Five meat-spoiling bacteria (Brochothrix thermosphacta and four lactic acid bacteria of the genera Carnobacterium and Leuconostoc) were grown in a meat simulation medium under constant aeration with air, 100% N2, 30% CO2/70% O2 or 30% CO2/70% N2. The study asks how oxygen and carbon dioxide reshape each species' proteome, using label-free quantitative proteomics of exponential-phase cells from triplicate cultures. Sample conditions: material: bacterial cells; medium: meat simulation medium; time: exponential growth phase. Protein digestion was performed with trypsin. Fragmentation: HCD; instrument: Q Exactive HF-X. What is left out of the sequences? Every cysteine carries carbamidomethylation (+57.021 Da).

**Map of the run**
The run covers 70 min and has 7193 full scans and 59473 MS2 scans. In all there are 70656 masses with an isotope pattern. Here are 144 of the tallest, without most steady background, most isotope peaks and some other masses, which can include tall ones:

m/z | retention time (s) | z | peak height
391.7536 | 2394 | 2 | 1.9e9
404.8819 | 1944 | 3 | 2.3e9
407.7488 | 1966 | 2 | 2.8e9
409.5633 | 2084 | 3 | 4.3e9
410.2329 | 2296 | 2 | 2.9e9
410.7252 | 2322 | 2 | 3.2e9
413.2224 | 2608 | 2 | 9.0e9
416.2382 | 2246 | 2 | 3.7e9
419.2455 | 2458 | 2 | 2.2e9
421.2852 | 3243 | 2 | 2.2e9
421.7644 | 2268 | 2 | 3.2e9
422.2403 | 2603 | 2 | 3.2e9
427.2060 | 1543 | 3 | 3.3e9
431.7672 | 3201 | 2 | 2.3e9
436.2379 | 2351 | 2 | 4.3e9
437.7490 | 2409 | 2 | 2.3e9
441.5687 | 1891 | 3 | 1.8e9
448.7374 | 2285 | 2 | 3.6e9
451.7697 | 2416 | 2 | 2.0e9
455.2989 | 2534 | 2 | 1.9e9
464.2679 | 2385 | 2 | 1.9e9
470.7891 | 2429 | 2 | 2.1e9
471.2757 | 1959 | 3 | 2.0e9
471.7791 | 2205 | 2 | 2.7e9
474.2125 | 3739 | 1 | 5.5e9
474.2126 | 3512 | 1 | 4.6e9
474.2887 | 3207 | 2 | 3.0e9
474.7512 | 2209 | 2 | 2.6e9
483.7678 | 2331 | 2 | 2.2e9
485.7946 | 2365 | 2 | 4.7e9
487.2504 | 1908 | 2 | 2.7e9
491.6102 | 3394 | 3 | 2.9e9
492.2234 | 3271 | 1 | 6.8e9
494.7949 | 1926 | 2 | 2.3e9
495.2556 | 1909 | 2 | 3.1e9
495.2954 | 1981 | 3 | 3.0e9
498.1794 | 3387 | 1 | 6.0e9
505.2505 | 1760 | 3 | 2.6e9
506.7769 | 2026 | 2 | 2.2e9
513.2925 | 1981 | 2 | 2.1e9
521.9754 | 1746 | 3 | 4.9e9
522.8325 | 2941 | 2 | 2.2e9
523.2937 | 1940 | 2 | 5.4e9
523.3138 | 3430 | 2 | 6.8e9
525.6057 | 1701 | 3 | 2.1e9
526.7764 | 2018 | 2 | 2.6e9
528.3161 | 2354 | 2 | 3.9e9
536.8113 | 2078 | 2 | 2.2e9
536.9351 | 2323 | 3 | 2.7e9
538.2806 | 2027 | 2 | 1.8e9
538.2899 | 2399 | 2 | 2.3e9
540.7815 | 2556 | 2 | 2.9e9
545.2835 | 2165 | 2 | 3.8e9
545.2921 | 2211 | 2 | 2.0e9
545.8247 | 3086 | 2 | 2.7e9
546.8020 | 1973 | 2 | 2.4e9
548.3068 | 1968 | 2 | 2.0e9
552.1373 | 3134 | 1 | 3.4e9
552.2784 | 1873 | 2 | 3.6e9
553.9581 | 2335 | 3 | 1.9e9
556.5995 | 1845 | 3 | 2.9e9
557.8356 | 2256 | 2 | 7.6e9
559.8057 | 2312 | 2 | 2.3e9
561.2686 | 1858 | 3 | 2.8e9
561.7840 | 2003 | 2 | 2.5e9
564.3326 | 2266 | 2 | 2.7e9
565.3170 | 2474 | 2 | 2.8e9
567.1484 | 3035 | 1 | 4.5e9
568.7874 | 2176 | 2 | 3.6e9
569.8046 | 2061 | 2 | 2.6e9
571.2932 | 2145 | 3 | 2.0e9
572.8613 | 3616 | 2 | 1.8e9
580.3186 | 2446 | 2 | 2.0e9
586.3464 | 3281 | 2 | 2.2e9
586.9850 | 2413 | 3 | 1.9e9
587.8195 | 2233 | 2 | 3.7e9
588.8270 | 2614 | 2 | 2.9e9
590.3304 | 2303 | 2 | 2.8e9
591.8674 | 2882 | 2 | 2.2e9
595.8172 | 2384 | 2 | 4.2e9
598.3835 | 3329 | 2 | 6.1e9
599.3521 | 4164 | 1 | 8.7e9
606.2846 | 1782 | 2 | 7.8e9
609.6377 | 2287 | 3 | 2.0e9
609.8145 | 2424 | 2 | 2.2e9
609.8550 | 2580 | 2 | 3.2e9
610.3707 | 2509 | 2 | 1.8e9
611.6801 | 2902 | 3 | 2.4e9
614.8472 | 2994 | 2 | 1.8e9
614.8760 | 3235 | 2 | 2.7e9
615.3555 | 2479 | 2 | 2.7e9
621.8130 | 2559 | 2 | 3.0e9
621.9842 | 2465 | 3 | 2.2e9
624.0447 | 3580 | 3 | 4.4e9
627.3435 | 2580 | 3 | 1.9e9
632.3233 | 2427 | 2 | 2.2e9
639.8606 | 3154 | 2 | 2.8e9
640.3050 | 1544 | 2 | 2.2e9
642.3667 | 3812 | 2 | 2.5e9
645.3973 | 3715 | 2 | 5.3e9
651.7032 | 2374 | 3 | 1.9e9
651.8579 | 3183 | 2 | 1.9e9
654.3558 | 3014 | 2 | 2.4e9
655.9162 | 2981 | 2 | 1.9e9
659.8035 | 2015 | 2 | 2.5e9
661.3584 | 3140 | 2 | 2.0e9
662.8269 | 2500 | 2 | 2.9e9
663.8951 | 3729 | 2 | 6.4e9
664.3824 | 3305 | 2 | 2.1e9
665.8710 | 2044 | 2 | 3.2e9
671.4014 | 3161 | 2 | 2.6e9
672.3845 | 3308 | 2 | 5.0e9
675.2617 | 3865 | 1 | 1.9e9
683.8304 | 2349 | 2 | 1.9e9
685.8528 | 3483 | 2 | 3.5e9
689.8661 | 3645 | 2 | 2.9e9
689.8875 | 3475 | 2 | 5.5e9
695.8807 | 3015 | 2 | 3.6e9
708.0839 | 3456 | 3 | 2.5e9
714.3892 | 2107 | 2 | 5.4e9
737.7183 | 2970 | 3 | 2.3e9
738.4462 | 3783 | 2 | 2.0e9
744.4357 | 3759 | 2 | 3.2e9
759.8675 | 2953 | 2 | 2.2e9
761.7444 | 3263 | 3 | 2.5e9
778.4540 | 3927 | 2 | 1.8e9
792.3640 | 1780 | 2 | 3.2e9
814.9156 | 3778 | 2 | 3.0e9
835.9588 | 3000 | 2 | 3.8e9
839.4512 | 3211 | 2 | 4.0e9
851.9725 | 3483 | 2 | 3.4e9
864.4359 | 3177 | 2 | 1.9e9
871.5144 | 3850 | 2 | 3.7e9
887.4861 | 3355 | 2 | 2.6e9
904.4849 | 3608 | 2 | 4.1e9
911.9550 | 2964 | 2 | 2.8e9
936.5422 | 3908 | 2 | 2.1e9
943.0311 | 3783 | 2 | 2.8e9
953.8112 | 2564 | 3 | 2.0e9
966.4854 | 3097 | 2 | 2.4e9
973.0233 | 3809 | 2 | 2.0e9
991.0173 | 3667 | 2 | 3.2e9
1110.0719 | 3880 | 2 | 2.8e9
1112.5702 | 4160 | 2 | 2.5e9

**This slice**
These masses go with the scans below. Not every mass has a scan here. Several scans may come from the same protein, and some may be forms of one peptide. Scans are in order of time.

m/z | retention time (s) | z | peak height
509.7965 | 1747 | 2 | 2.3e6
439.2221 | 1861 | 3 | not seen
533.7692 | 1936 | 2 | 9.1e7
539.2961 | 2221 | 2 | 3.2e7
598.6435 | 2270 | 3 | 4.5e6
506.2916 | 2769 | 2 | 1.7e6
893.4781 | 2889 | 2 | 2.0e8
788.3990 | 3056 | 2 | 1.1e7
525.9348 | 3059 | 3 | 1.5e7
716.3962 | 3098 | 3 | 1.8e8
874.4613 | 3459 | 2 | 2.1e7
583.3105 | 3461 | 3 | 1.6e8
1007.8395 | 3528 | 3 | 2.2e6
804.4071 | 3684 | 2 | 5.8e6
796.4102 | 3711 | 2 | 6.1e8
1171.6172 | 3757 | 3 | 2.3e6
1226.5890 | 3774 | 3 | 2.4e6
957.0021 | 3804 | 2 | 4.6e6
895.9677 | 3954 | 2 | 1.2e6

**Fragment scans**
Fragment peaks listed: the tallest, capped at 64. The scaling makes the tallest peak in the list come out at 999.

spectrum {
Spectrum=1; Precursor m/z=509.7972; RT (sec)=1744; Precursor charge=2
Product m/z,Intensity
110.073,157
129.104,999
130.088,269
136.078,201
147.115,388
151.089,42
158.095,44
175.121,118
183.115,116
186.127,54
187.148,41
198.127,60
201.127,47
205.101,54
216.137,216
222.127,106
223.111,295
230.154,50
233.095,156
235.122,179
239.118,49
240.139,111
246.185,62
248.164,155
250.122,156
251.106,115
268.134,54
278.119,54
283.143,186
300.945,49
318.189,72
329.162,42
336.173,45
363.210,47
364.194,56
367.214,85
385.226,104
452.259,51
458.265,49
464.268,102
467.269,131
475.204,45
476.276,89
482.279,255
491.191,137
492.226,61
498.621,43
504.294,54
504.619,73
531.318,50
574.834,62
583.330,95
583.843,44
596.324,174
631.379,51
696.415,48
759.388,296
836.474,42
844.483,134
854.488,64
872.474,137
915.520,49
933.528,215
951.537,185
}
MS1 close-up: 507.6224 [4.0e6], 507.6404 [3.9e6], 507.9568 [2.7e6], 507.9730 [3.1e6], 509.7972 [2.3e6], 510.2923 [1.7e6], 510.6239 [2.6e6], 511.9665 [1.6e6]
Marked peaks: 147.12 [y1 +K], 596.32 [b5], 759.39 [b6 +Y], 872.47 [b7 +I], 129.10 [y1-H2O], 130.09 [y1-NH3], 186.13 [a2], 844.48 [a7], 482.28 [VRPE internal], 136.08 [imm Y]
ID: NVRPEYIK
Conf.: 0.99
Protein: Superoxide dismutase (CKN69_12315, A0A2R8A1D1)

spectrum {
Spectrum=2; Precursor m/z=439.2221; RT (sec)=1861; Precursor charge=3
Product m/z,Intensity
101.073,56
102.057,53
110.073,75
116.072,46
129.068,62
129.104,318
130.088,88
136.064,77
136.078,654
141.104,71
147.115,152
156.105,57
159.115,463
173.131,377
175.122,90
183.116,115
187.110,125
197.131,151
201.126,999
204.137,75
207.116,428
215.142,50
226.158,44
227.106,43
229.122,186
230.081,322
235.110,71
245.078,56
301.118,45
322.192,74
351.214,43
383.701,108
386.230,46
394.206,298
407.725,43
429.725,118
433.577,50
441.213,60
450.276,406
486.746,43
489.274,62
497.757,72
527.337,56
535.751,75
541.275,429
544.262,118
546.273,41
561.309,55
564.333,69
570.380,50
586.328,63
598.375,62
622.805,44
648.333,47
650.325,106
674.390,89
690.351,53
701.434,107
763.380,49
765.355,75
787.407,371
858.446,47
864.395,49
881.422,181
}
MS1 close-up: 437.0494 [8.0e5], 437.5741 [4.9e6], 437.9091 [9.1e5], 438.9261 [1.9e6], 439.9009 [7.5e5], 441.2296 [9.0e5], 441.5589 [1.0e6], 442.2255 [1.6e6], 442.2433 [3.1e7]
Marked peaks: 147.12 [y1 +K], 204.14 [y2 +G], 383.70 [y6^2], 881.42 [y7 +D], 441.21 [y7^2], 497.76 [y8^2 +I], 541.28 [y9^2 +S], 622.81 [y10^2 +Y], 235.11 [b2 +AY], 129.10 [y1-H2O], 130.09 [y1-NH3], 187.11 [y2-NH3], 864.40 [y7-NH3], 207.12 [a2], 101.07 [imm Q], 136.08 [imm Y]
ID: AYSIDDRYQGK
Conf.: 0.99
Protein: N-acetyltransferase (CKN69_10980, A0A4R9CG15)

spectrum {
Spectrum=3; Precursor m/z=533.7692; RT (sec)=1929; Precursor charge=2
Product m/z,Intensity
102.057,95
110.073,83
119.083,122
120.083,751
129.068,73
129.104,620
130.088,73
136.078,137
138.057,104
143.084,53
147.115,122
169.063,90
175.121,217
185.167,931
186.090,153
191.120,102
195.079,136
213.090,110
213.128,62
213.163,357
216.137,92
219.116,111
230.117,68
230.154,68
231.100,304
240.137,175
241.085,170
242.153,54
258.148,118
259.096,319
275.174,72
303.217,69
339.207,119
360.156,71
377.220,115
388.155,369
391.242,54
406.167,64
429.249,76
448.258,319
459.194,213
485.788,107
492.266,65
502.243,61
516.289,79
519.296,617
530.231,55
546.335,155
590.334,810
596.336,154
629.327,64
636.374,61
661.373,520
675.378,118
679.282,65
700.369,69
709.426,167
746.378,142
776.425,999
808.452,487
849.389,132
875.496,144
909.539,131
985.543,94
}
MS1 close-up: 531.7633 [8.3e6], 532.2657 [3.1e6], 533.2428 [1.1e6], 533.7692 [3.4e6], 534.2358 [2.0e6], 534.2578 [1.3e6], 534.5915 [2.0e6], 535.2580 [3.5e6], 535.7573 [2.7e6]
Marked peaks: 175.12 [y1 +R], 377.22 [y3 +TT], 448.26 [y4 +A], 519.30 [y5 +A], 590.33 [y6 +A], 661.37 [y7 +A], 259.10 [b2 +EE], 406.17 [b3 +F], 241.09 [b2-H2O], 388.16 [b3-H2O], 459.19 [b4-H2O], 530.23 [b5-H2O], 102.06 [a1], 231.10 [a2], 120.08 [imm F]
ID: EEFAAAATTR
Conf.: 0.99
Protein: Superoxide dismutase (CKN69_12315, A0A2R8A1D1)

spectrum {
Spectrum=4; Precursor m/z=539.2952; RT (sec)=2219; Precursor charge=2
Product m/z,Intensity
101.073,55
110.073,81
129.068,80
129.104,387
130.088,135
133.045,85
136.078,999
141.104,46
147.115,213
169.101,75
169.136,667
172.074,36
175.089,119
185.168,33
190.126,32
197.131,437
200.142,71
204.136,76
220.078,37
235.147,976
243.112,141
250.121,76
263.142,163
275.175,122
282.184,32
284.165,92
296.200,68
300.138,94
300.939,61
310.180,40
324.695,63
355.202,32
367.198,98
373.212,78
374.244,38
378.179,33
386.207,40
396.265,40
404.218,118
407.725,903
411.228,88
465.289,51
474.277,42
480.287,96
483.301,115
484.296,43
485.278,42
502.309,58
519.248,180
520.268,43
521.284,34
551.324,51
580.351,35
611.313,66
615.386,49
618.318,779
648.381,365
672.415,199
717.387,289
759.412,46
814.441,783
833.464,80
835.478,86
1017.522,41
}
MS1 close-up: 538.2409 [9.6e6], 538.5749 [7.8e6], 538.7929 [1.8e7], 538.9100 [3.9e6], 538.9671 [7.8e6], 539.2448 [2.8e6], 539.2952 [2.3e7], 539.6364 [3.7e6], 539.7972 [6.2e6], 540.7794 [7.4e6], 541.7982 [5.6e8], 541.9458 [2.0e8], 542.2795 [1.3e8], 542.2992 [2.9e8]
Marked peaks: 147.12 [y1 +K], 374.24 [y3 +NI], 502.31 [y4 +Q], 615.39 [y5 +L], 672.42 [y6 +G], 835.48 [y7 +Y], 129.07 [b2 +AG], 243.11 [b3 +N], 129.10 [y1-H2O], 130.09 [y1-NH3], 484.30 [y4-H2O], 485.28 [y4-NH3], 101.07 [a2], 136.08 [imm Y]
ID: AGNYGLQNIK
Conf.: 0.95
Protein: Sensor histidine kinase (MX635_04825, A0AAW8R8N8)
Further peaks fit a co-eluting peptide: YVPVVDEAGK (2+, m/z 538.78): 204.14 [y2], 263.14 [b2], 275.18 [y3], 404.22 [y4], 519.25 [y5], 618.32 [y6], 717.39 [y7], 814.44 [y8]

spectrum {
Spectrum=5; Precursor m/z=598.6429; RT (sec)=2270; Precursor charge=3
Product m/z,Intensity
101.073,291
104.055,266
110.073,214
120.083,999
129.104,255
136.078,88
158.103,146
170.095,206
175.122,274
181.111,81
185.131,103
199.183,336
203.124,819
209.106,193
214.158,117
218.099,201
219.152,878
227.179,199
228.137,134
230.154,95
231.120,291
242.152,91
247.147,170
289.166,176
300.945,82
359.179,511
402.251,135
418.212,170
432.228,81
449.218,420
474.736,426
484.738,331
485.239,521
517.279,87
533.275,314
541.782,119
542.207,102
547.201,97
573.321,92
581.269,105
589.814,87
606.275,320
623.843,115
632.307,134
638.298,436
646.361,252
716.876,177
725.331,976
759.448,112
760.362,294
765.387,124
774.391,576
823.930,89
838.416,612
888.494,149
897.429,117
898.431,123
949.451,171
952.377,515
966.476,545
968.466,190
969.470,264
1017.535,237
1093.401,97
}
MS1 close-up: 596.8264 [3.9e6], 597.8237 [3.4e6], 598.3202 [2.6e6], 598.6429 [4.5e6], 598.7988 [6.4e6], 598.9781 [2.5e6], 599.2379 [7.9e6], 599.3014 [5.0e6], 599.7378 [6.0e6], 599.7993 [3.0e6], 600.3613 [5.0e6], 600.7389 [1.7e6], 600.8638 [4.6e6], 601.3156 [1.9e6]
Marked peaks: 175.12 [y1 +R], 432.23 [y3 +QE], 533.28 [y4 +T], 646.36 [y5 +L], 759.45 [y6 +I], 888.49 [y7 +E], 1017.54 [y8 +E], 573.32 [y9^2 +K], 623.84 [y10^2 +T], 716.88 [y12^2 +GE], 774.39 [y13^2 +D], 823.93 [y14^2 +V], 247.15 [b2 +FV], 765.39 [y13-H2O^2], 760.36 [b7-NH3], 219.15 [a2], 101.07 [imm Q], 120.08 [imm F]
ID: FVDGETKEEILTQER
Conf.: 0.99
Protein: Sensor histidine kinase (MX635_04825, A0AAW8R8N8)
Further peaks fit a co-eluting peptide: MVQLSGYENR (2+, m/z 598.80): 231.12 [b2], 289.17 [y2], 359.18 [b3], 418.21 [y3], 638.30 [y5], 725.33 [y6], 838.42 [y7], 966.48 [y8]

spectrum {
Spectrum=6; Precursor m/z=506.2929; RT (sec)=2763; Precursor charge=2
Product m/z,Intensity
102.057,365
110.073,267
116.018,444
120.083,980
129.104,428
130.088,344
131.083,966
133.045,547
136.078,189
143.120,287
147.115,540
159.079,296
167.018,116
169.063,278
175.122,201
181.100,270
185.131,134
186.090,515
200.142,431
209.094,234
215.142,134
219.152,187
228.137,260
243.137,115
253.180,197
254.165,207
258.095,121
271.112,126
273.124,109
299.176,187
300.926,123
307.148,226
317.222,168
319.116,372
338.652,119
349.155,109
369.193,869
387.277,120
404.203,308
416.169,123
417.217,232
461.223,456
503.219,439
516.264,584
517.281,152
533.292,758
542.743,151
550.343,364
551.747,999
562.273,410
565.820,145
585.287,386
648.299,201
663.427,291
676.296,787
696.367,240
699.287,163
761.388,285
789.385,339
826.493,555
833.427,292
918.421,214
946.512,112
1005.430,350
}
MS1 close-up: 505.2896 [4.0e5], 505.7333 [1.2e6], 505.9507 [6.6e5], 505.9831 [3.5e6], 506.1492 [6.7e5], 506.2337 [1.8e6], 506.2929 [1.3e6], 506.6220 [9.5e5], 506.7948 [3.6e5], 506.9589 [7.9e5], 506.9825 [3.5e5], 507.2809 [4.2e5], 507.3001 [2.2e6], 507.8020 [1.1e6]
Marked peaks: 175.12 [y1 +R], 387.28 [y3 +LV], 550.34 [y4 +Y], 663.43 [y5 +L], 826.49 [y6 +Y], 186.09 [b2 +GQ], 349.16 [b3 +Y], 169.06 [b2-NH3], 136.08 [imm Y]
ID: GQYLYLVR
Conf.: 0.45
Lower-ranked matches: GQYLYIVR, 0.45
Mass alone cannot separate the I and L versions.
Protein: MarR family transcriptional regulator (CKN69_03900, A0A2R7ZUK6)
Further peaks fit a co-eluting peptide: SANIALIHYTDGIK (3+, m/z 505.95): 147.12 [y1], 159.08 [b2], 273.12 [b3], 317.22 [y3], 696.37 [y6], 833.43 [y7], 946.51 [y8]

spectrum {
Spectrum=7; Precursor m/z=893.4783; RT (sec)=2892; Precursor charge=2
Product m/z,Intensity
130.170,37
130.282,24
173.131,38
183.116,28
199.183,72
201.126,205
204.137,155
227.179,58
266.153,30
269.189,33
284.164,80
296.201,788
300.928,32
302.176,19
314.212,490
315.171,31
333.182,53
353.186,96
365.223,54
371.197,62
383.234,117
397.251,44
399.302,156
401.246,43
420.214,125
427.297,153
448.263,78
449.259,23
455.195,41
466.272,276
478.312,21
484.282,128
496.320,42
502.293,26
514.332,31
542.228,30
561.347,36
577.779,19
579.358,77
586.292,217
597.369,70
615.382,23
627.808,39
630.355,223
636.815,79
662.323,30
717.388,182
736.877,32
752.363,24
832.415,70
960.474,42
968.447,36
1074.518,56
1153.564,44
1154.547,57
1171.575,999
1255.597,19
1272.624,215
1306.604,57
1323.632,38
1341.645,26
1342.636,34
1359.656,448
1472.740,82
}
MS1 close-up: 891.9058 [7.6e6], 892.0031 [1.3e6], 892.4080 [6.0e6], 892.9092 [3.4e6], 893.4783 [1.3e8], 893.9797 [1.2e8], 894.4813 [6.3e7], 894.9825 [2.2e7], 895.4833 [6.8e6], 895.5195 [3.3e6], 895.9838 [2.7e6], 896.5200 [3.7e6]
Marked peaks: 204.14 [y2 +GK], 333.18 [y3 +E], 420.21 [y4 +S], 630.36 [y6 +PL], 717.39 [y7 +S], 832.42 [y8 +D], 960.47 [y9 +Q], 1074.52 [y10 +N], 1171.58 [y11 +P], 586.29 [y11^2], 1272.62 [y12 +T], 636.82 [y12^2], 1359.66 [y13 +S], 1472.74 [y14 +I], 736.88 [y14^2], 201.13 [b2 +LS], 314.21 [b3 +I], 427.30 [b4 +I], 514.33 [b5 +S], 615.38 [b6 +T], 315.17 [y3-H2O], 1153.56 [y11-H2O], 1154.55 [y11-NH3], 577.78 [y11-NH3^2], 1255.60 [y12-NH3], 627.81 [y12-H2O^2], 1341.65 [y13-H2O], 1342.64 [y13-NH3], 183.12 [b2-H2O], 296.20 [b3-H2O], 496.32 [b5-H2O], 597.37 [b6-H2O], 173.13 [a2], 399.30 [a4], 199.18 [II-CO internal], 227.18 [II internal], 284.16 [IST-H2O internal], 302.18 [IST internal], 401.25 [SIIS internal], 455.20 [PNQD internal], 542.23 [PNQDS internal]
ID: LSIISTPNQDSPLSEGK
Conf.: 0.99
Protein: Superoxide dismutase (CKN69_12315, A0A2R8A1D1)

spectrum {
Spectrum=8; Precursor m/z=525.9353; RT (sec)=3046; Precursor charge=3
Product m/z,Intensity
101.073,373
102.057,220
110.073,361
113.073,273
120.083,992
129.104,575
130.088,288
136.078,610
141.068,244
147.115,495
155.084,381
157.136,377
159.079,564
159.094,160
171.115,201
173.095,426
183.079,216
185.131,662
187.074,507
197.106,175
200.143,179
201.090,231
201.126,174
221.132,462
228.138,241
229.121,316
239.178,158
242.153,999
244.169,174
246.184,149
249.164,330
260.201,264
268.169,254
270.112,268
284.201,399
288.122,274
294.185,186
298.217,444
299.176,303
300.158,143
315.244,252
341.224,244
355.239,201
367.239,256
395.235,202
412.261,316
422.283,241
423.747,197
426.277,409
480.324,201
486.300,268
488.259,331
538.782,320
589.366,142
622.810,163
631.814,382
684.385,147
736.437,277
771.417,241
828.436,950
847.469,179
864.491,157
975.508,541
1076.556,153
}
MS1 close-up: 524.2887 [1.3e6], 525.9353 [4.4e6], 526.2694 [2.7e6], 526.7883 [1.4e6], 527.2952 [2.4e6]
Marked peaks: 147.12 [y1 +K], 294.19 [y2 +F], 422.28 [y3 +K], 684.39 [y5 +FD], 771.42 [y6 +S], 828.44 [y7 +G], 975.51 [y8 +F], 488.26 [y8^2], 1076.56 [y9 +T], 538.78 [y9^2], 631.81 [y11^2 +DA], 201.09 [b2 +EA], 129.10 [y1-H2O], 130.09 [y1-NH3], 622.81 [y11-H2O^2], 183.08 [b2-H2O], 102.06 [a1], 173.10 [a2], 270.11 [DAT-H2O internal], 288.12 [DAT internal], 300.16 [AID internal], 120.08 [imm F]
ID: EAIDATFGSFDKFK
Conf.: 0.99
Protein: Superoxide dismutase (CKN69_12315, A0A2R8A1D1)

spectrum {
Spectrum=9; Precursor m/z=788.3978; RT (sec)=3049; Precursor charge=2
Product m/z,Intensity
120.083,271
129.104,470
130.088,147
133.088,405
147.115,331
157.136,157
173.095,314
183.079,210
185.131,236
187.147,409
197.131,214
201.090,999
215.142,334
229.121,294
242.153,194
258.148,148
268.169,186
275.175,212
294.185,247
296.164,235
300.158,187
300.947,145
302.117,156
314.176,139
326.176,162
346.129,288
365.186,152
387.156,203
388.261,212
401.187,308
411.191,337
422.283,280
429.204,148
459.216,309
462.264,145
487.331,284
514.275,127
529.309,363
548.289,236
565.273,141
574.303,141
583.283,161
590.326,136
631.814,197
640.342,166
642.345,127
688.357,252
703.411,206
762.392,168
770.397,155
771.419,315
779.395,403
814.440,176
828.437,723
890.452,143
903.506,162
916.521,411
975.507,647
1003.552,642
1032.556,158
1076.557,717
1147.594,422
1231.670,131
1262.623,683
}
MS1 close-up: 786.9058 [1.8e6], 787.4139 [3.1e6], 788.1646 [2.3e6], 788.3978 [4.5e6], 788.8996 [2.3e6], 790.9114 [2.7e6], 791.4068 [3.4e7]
The same neutral mass as scan 8, in a different charge state and at about the same time. The peaks in common include scan 8's y1, y2, y3, y6, y7, y8, y9 and y11^2.
Marked peaks: 147.12 [y1 +K], 294.19 [y2 +F], 422.28 [y3 +K], 771.42 [y6 +SFD], 828.44 [y7 +G], 975.51 [y8 +F], 1076.56 [y9 +T], 1147.59 [y10 +A], 574.30 [y10^2], 1262.62 [y11 +D], 631.81 [y11^2], 688.36 [y12^2 +I], 201.09 [b2 +EA], 314.18 [b3 +I], 429.20 [b4 +D], 129.10 [y1-H2O], 130.09 [y1-NH3], 183.08 [b2-H2O], 296.16 [b3-H2O], 411.19 [b4-H2O], 583.28 [b6-H2O], 173.10 [a2], 779.40 [precursor-H2O^2], 157.14 [AI-CO internal], 185.13 [AI internal], 229.12 [ID internal], 300.16 [AID internal], 120.08 [imm F]
ID: EAIDATFGSFDKFK
Conf.: 0.99
Protein: Superoxide dismutase (CKN69_12315, A0A2R8A1D1)
Further peaks fit a co-eluting peptide: ITEDLSGGVLQDVTK (2+, m/z 787.93): 215.14 [b2], 459.22 [b4], 462.26 [y4], 590.33 [y5], 703.41 [y6], 916.52 [y9], 1003.55 [y10], 1231.67 [y12]

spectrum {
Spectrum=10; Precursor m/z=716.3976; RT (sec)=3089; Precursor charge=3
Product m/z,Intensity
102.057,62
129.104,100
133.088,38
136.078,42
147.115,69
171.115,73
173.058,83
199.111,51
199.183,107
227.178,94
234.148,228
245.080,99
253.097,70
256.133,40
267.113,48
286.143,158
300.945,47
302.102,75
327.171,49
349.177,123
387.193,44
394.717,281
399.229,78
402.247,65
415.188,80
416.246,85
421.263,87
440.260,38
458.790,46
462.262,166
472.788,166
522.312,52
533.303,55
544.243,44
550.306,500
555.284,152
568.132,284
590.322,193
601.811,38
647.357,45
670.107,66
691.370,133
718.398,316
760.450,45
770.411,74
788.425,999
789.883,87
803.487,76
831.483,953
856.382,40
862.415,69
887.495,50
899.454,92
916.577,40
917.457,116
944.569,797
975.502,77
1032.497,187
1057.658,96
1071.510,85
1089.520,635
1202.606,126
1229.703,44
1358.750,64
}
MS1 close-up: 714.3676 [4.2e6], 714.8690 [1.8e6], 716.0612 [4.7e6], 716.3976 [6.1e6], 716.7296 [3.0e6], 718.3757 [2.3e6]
Marked peaks: -
ID: not identified

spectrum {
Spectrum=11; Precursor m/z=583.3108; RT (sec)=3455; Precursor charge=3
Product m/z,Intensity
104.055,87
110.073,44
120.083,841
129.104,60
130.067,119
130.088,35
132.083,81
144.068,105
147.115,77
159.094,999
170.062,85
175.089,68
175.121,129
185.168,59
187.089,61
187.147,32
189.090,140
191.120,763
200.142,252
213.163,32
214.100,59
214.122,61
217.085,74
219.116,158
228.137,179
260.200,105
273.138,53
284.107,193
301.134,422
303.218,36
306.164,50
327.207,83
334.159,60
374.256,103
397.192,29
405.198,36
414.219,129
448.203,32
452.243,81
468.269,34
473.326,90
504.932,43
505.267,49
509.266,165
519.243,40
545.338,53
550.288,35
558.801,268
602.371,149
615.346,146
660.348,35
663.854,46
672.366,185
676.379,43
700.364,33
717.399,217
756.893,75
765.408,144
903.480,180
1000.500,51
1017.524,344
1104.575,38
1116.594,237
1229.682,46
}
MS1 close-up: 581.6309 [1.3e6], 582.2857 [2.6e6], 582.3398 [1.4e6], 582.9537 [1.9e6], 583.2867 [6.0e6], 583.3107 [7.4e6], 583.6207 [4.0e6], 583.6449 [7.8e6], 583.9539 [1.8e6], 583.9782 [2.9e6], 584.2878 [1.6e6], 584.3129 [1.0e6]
Marked peaks: 175.12 [y1 +R], 303.22 [y2 +K], 374.26 [y3 +A], 473.33 [y4 +V], 602.37 [y5 +E], 717.40 [y6 +D], 903.48 [y7 +W], 452.24 [y7^2], 1017.52 [y8 +N], 509.27 [y8^2], 1116.59 [y9 +V], 558.80 [y9^2], 1229.68 [y10 +I], 615.35 [y10^2], 672.37 [y11^2 +N], 765.41 [y12^2 +W], 219.12 [b2 +AF], 405.20 [b3 +W], 519.24 [b4 +N], 1000.50 [y8-NH3], 550.29 [y9-NH3^2], 663.85 [y11-NH3^2], 756.89 [y12-NH3^2], 191.12 [a2], 185.17 [IV-CO internal], 200.14 [AK internal], 213.16 [IV internal], 214.12 [VN internal], 228.14 [NI internal], 273.14 [WN-CO internal], 301.13 [WN internal], 306.16 [FW-CO internal], 327.21 [NIV internal], 334.16 [FW internal], 414.22 [WNI internal], 448.20 [FWN internal], 120.08 [imm F], 159.09 [imm W]
ID: AFWNIVNWDEVAKR
Conf.: 0.99
Protein: Superoxide dismutase (CKN69_12315, A0A2R8A1D1)

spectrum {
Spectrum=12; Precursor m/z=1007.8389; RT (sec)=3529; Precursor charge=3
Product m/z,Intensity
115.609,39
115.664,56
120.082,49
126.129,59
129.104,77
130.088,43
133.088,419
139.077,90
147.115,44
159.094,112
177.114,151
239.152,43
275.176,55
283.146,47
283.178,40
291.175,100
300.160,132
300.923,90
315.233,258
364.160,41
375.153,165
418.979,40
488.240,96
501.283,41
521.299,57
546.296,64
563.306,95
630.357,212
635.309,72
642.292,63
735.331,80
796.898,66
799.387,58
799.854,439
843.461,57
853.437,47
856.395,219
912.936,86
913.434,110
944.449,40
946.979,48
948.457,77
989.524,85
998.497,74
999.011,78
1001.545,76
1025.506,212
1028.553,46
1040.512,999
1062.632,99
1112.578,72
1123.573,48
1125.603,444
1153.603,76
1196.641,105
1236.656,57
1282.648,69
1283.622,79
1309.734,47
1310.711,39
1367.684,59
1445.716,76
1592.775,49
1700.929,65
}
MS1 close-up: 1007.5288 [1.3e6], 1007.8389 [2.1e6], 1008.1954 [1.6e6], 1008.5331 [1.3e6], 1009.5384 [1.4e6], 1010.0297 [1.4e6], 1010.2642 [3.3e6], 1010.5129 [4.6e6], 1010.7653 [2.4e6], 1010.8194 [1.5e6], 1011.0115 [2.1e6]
Marked peaks: 147.12 [y1 +K], 630.36 [y6], 843.46 [y9 +GGV], 1028.55 [y11 +NA], 1125.60 [y12 +P], 563.31 [y12^2], 1196.64 [y13 +A], 1309.73 [y14 +L], 642.29 [b12^2], 735.33 [b13^2 +W], 799.85 [b14^2 +E], 856.40 [b15^2 +I], 912.94 [b16^2 +L], 948.46 [b17^2 +A], 129.10 [y1-H2O], 130.09 [y1-NH3], 283.15 [APN internal], 488.24 [HVNH internal], 120.08 [imm F], 159.09 [imm W], 913.43 [b16^2 M+1]
ID: NN(+0.98)GGGHVNHTFFWEILAPNAGGVPTGEVK picked at isotope +1
Conf.: 0.75
Lower-ranked matches: N(+0.98)NGGGHVNHTFFWEILAPNAGGVPTGEVK picked at isotope +1, 0.10; NNGGGHVN(+0.98)HTFFWEILAPNAGGVPTGEVK picked at isotope +1, 0.05
Protein: Superoxide dismutase (CKN69_12315, A0A2R8A1D1)

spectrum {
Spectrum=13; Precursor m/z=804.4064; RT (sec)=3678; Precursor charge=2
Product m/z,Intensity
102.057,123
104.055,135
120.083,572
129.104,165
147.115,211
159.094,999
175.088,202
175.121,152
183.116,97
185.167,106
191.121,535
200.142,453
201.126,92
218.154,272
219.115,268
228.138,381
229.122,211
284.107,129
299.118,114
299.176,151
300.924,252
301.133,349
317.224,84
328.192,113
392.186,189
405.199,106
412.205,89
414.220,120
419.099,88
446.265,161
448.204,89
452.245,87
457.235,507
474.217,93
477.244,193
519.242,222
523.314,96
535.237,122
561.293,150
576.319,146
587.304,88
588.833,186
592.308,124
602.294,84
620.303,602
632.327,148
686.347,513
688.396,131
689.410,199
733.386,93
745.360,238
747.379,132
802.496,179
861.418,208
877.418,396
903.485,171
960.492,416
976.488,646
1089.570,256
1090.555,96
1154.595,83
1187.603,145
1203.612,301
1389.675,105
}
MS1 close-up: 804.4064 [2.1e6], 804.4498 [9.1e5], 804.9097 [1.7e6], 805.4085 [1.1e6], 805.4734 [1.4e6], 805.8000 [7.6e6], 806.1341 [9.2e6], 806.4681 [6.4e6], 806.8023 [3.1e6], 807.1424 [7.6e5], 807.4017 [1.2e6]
Marked peaks: -
ID: no peptide assigned

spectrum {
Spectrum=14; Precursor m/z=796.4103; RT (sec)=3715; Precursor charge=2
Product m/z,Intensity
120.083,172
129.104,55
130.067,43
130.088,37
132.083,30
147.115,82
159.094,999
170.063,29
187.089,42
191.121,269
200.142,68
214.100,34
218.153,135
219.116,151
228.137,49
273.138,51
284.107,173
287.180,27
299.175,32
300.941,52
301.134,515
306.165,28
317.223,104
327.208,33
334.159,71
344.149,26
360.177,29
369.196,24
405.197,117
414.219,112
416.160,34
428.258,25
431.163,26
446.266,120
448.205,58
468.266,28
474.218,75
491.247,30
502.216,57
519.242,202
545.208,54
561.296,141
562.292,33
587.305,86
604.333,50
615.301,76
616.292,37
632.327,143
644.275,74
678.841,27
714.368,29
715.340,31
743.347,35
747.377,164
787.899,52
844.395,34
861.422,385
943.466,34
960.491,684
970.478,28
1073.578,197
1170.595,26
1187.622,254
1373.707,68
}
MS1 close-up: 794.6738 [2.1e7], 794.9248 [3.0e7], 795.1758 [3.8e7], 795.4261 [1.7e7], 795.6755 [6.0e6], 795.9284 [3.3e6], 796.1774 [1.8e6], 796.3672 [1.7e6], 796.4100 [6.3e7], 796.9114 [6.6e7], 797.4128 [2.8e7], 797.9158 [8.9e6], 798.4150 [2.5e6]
Against scan 11, this peptide measures about 156.10 Da lighter. Shared peaks include that scan's b2, b3 and b4. Moved by the same mass: scan 11's y2 to 147.12 (y1 here), y3 to 218.15 (y2 here), y4 to 317.22 (y3 here), y5 to 446.27 (y4 here), y6 to 561.30 (y5 here).
Marked peaks: 147.12 [y1 +K], 218.15 [y2 +A], 317.22 [y3 +V], 446.27 [y4 +E], 561.30 [y5 +D], 747.38 [y6 +W], 861.42 [y7 +N], 960.49 [y8 +V], 1073.58 [y9 +I], 1187.62 [y10 +N], 1373.71 [y11 +W], 219.12 [b2 +AF], 405.20 [b3 +W], 519.24 [b4 +N], 632.33 [b5 +I], 129.10 [y1-H2O], 130.09 [y1-NH3], 200.14 [y2-H2O], 428.26 [y4-H2O], 844.40 [y7-NH3], 943.47 [y8-NH3], 1170.60 [y10-NH3], 678.84 [y11-NH3^2], 502.22 [b4-NH3], 615.30 [b5-NH3], 714.37 [b6-NH3], 191.12 [a2], 491.25 [a4], 604.33 [a5], 787.90 [precursor-NH3^2], 228.14 [NI internal], 273.14 [WN-CO internal], 301.13 [WN internal], 306.17 [FW-CO internal], 327.21 [NIV internal], 334.16 [FW internal], 344.15 [DEV internal], 414.22 [WNI internal], 416.16 [NWD internal], 431.16 [WDE internal], 448.21 [FWN internal], 545.21 [NWDE internal], 120.08 [imm F], 159.09 [imm W]
ID: AFWNIVNWDEVAK
Conf.: 0.99
Protein: Superoxide dismutase (CKN69_12315, A0A2R8A1D1)

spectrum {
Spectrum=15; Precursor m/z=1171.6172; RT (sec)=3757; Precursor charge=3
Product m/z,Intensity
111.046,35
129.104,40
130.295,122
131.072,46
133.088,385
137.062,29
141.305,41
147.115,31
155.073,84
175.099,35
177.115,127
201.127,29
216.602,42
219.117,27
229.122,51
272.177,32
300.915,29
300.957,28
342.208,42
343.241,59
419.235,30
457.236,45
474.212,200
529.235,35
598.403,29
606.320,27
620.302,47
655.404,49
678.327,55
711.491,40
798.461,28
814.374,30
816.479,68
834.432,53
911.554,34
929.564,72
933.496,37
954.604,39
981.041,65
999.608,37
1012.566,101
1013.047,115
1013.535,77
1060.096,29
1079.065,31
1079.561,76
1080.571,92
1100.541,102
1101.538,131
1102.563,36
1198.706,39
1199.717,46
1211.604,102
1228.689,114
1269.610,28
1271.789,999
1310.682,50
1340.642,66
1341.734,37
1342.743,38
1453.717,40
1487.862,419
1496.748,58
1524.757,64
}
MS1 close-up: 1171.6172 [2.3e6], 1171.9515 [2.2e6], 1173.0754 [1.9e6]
Marked peaks: -
ID: no peptide assigned

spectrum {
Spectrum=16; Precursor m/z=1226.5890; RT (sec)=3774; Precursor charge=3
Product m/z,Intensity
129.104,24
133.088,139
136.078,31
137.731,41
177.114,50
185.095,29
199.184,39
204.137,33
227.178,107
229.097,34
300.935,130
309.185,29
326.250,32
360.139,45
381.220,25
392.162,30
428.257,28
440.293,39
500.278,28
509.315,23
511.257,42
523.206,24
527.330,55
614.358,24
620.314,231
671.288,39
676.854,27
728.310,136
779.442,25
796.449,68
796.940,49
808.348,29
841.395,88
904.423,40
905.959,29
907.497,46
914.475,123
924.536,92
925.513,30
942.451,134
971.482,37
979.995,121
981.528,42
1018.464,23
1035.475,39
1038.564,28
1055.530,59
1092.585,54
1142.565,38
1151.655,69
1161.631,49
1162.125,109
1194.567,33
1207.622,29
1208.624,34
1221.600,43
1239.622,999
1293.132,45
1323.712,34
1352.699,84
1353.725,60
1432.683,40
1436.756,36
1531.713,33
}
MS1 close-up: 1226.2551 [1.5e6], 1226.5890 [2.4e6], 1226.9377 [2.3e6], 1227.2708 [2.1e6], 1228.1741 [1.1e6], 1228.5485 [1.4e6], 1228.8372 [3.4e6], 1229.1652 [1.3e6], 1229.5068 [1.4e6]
Marked peaks: -
ID: unidentified

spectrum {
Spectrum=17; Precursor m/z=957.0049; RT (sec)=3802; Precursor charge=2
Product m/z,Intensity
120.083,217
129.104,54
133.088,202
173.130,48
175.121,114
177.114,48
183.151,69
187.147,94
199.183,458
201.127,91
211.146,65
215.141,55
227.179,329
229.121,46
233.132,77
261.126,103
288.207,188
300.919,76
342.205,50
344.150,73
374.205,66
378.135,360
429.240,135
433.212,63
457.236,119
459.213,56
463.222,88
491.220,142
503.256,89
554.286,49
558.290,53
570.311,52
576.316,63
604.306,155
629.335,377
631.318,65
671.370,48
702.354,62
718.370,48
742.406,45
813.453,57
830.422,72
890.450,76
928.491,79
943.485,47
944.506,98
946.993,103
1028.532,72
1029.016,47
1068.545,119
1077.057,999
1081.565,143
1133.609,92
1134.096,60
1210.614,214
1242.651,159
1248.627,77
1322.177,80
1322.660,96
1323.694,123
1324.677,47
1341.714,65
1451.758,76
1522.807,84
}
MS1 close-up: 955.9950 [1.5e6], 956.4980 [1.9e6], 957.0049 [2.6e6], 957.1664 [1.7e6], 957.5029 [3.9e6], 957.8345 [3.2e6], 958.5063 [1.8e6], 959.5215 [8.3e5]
Marked peaks: 175.12 [y1 +R], 288.21 [y2 +I], 629.34 [y5 +PED], 742.41 [y6 +I], 813.45 [y7 +A], 928.49 [y8 +D], 1242.65 [y11 +SNL], 1341.71 [y12 +V], 215.14 [b2 +TI], 459.21 [b4 +ED], 671.37 [b6 +LV], 1323.69 [y12-H2O], 1324.68 [y12-NH3], 554.29 [b5-H2O], 187.15 [a2], 457.24 [EDLV internal]
ID: TIEDLVSNLDAIPEDIR
Conf.: 0.85
Lower-ranked matches: something else, 0.15

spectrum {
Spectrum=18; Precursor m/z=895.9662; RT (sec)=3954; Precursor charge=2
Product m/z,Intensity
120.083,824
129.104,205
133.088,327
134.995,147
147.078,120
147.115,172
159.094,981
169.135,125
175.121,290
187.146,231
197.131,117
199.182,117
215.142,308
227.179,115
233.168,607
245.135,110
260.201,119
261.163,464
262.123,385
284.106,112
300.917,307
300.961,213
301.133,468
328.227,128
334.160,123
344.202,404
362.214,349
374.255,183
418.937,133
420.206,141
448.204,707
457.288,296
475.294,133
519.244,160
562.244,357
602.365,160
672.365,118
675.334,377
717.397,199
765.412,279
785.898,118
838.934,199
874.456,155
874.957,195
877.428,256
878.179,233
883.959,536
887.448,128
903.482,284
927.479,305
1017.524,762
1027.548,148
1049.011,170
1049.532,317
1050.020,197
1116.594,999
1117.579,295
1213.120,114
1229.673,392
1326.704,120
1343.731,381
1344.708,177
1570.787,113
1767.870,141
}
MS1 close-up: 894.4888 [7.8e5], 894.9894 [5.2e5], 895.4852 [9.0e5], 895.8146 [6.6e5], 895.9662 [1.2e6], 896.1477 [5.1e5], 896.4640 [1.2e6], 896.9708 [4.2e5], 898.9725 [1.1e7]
Against scan 11, this peptide measures about 43.01 Da heavier. Recurring here: scan 11's y5, y6, y7, y8, y9, y10, y11^2 and y12^2. Shifted by that mass: that scan's b2 to 262.12, b3 to 448.20, b4 to 562.24.
Marked peaks: 175.12 [y1 +R], 374.26 [y3 +AK], 602.37 [y5 +EV], 717.40 [y6 +D], 903.48 [y7 +W], 1017.52 [y8 +N], 1116.59 [y9 +V], 1229.67 [y10 +I], 1343.73 [y11 +N], 672.37 [y11^2], 765.41 [y12^2 +W], 838.93 [y13^2 +F], 262.12 [b2 +(+43.01)-AF], 448.20 [b3 +W], 562.24 [b4 +N], 675.33 [b5 +I], 1326.70 [y11-NH3], 420.21 [a3], 887.45 [precursor-NH3^2], 301.13 [WN internal], 334.16 [FW internal], 120.08 [imm F], 159.09 [imm W]
ID: (+43.01)-AFWNIVNWDEVAKR
Conf.: 0.90
Protein: Superoxide dismutase (CKN69_12315, A0A2R8A1D1)

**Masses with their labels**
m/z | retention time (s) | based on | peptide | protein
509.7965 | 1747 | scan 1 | NVRPEYIK | Superoxide dismutase (A0A2R8A1D1)
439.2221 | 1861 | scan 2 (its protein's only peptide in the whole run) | AYSIDDRYQGK | N-acetyltransferase (A0A4R9CG15) (rests on one peptide)
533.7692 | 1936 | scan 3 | EEFAAAATTR | Superoxide dismutase (A0A2R8A1D1)
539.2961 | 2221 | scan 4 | AGNYGLQNIK | Sensor histidine kinase (A0AAW8R8N8)
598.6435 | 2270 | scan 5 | FVDGETKEEILTQER | Sensor histidine kinase (A0AAW8R8N8)
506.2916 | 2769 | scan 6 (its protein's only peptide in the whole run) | GQYLYLVR (I or L uncertain) | MarR family transcriptional regulator (A0A2R7ZUK6) (rests on one peptide)
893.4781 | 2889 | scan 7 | LSIISTPNQDSPLSEGK | Superoxide dismutase (A0A2R8A1D1)
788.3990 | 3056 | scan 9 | EAIDATFGSFDKFK | Superoxide dismutase (A0A2R8A1D1)
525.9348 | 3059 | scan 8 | EAIDATFGSFDKFK | Superoxide dismutase (A0A2R8A1D1)
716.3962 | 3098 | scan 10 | not assigned | -
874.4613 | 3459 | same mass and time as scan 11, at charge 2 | AFWNIVNWDEVAKR | Superoxide dismutase (A0A2R8A1D1)
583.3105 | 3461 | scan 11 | AFWNIVNWDEVAKR | Superoxide dismutase (A0A2R8A1D1)
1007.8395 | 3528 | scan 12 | NN(+0.98)GGGHVNHTFFWEILAPNAGGVPTGEVK picked at isotope +1 (uncertain) | Superoxide dismutase (A0A2R8A1D1)
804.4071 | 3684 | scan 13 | not assigned | -
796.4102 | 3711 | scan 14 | AFWNIVNWDEVAK | Superoxide dismutase (A0A2R8A1D1)
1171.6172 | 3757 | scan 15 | not assigned | -
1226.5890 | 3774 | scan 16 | not assigned | -
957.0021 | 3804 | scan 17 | TIEDLVSNLDAIPEDIR | -
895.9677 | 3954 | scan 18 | (+43.01)-AFWNIVNWDEVAKR | Superoxide dismutase (A0A2R8A1D1)

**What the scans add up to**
- Scans 1, 3, 7, 8, 9, 11, 12, 14 and 18: 7 peptides of Superoxide dismutase (CKN69_12315, A0A2R8A1D1). These scans cover residues 74-126, 141-157 and 176-197 of its 202 residues.
- Scans 4 and 5: 2 peptides of Sensor histidine kinase (MX635_04825, A0AAW8R8N8). These scans cover residues 141-155 and 312-321 of its 362 residues.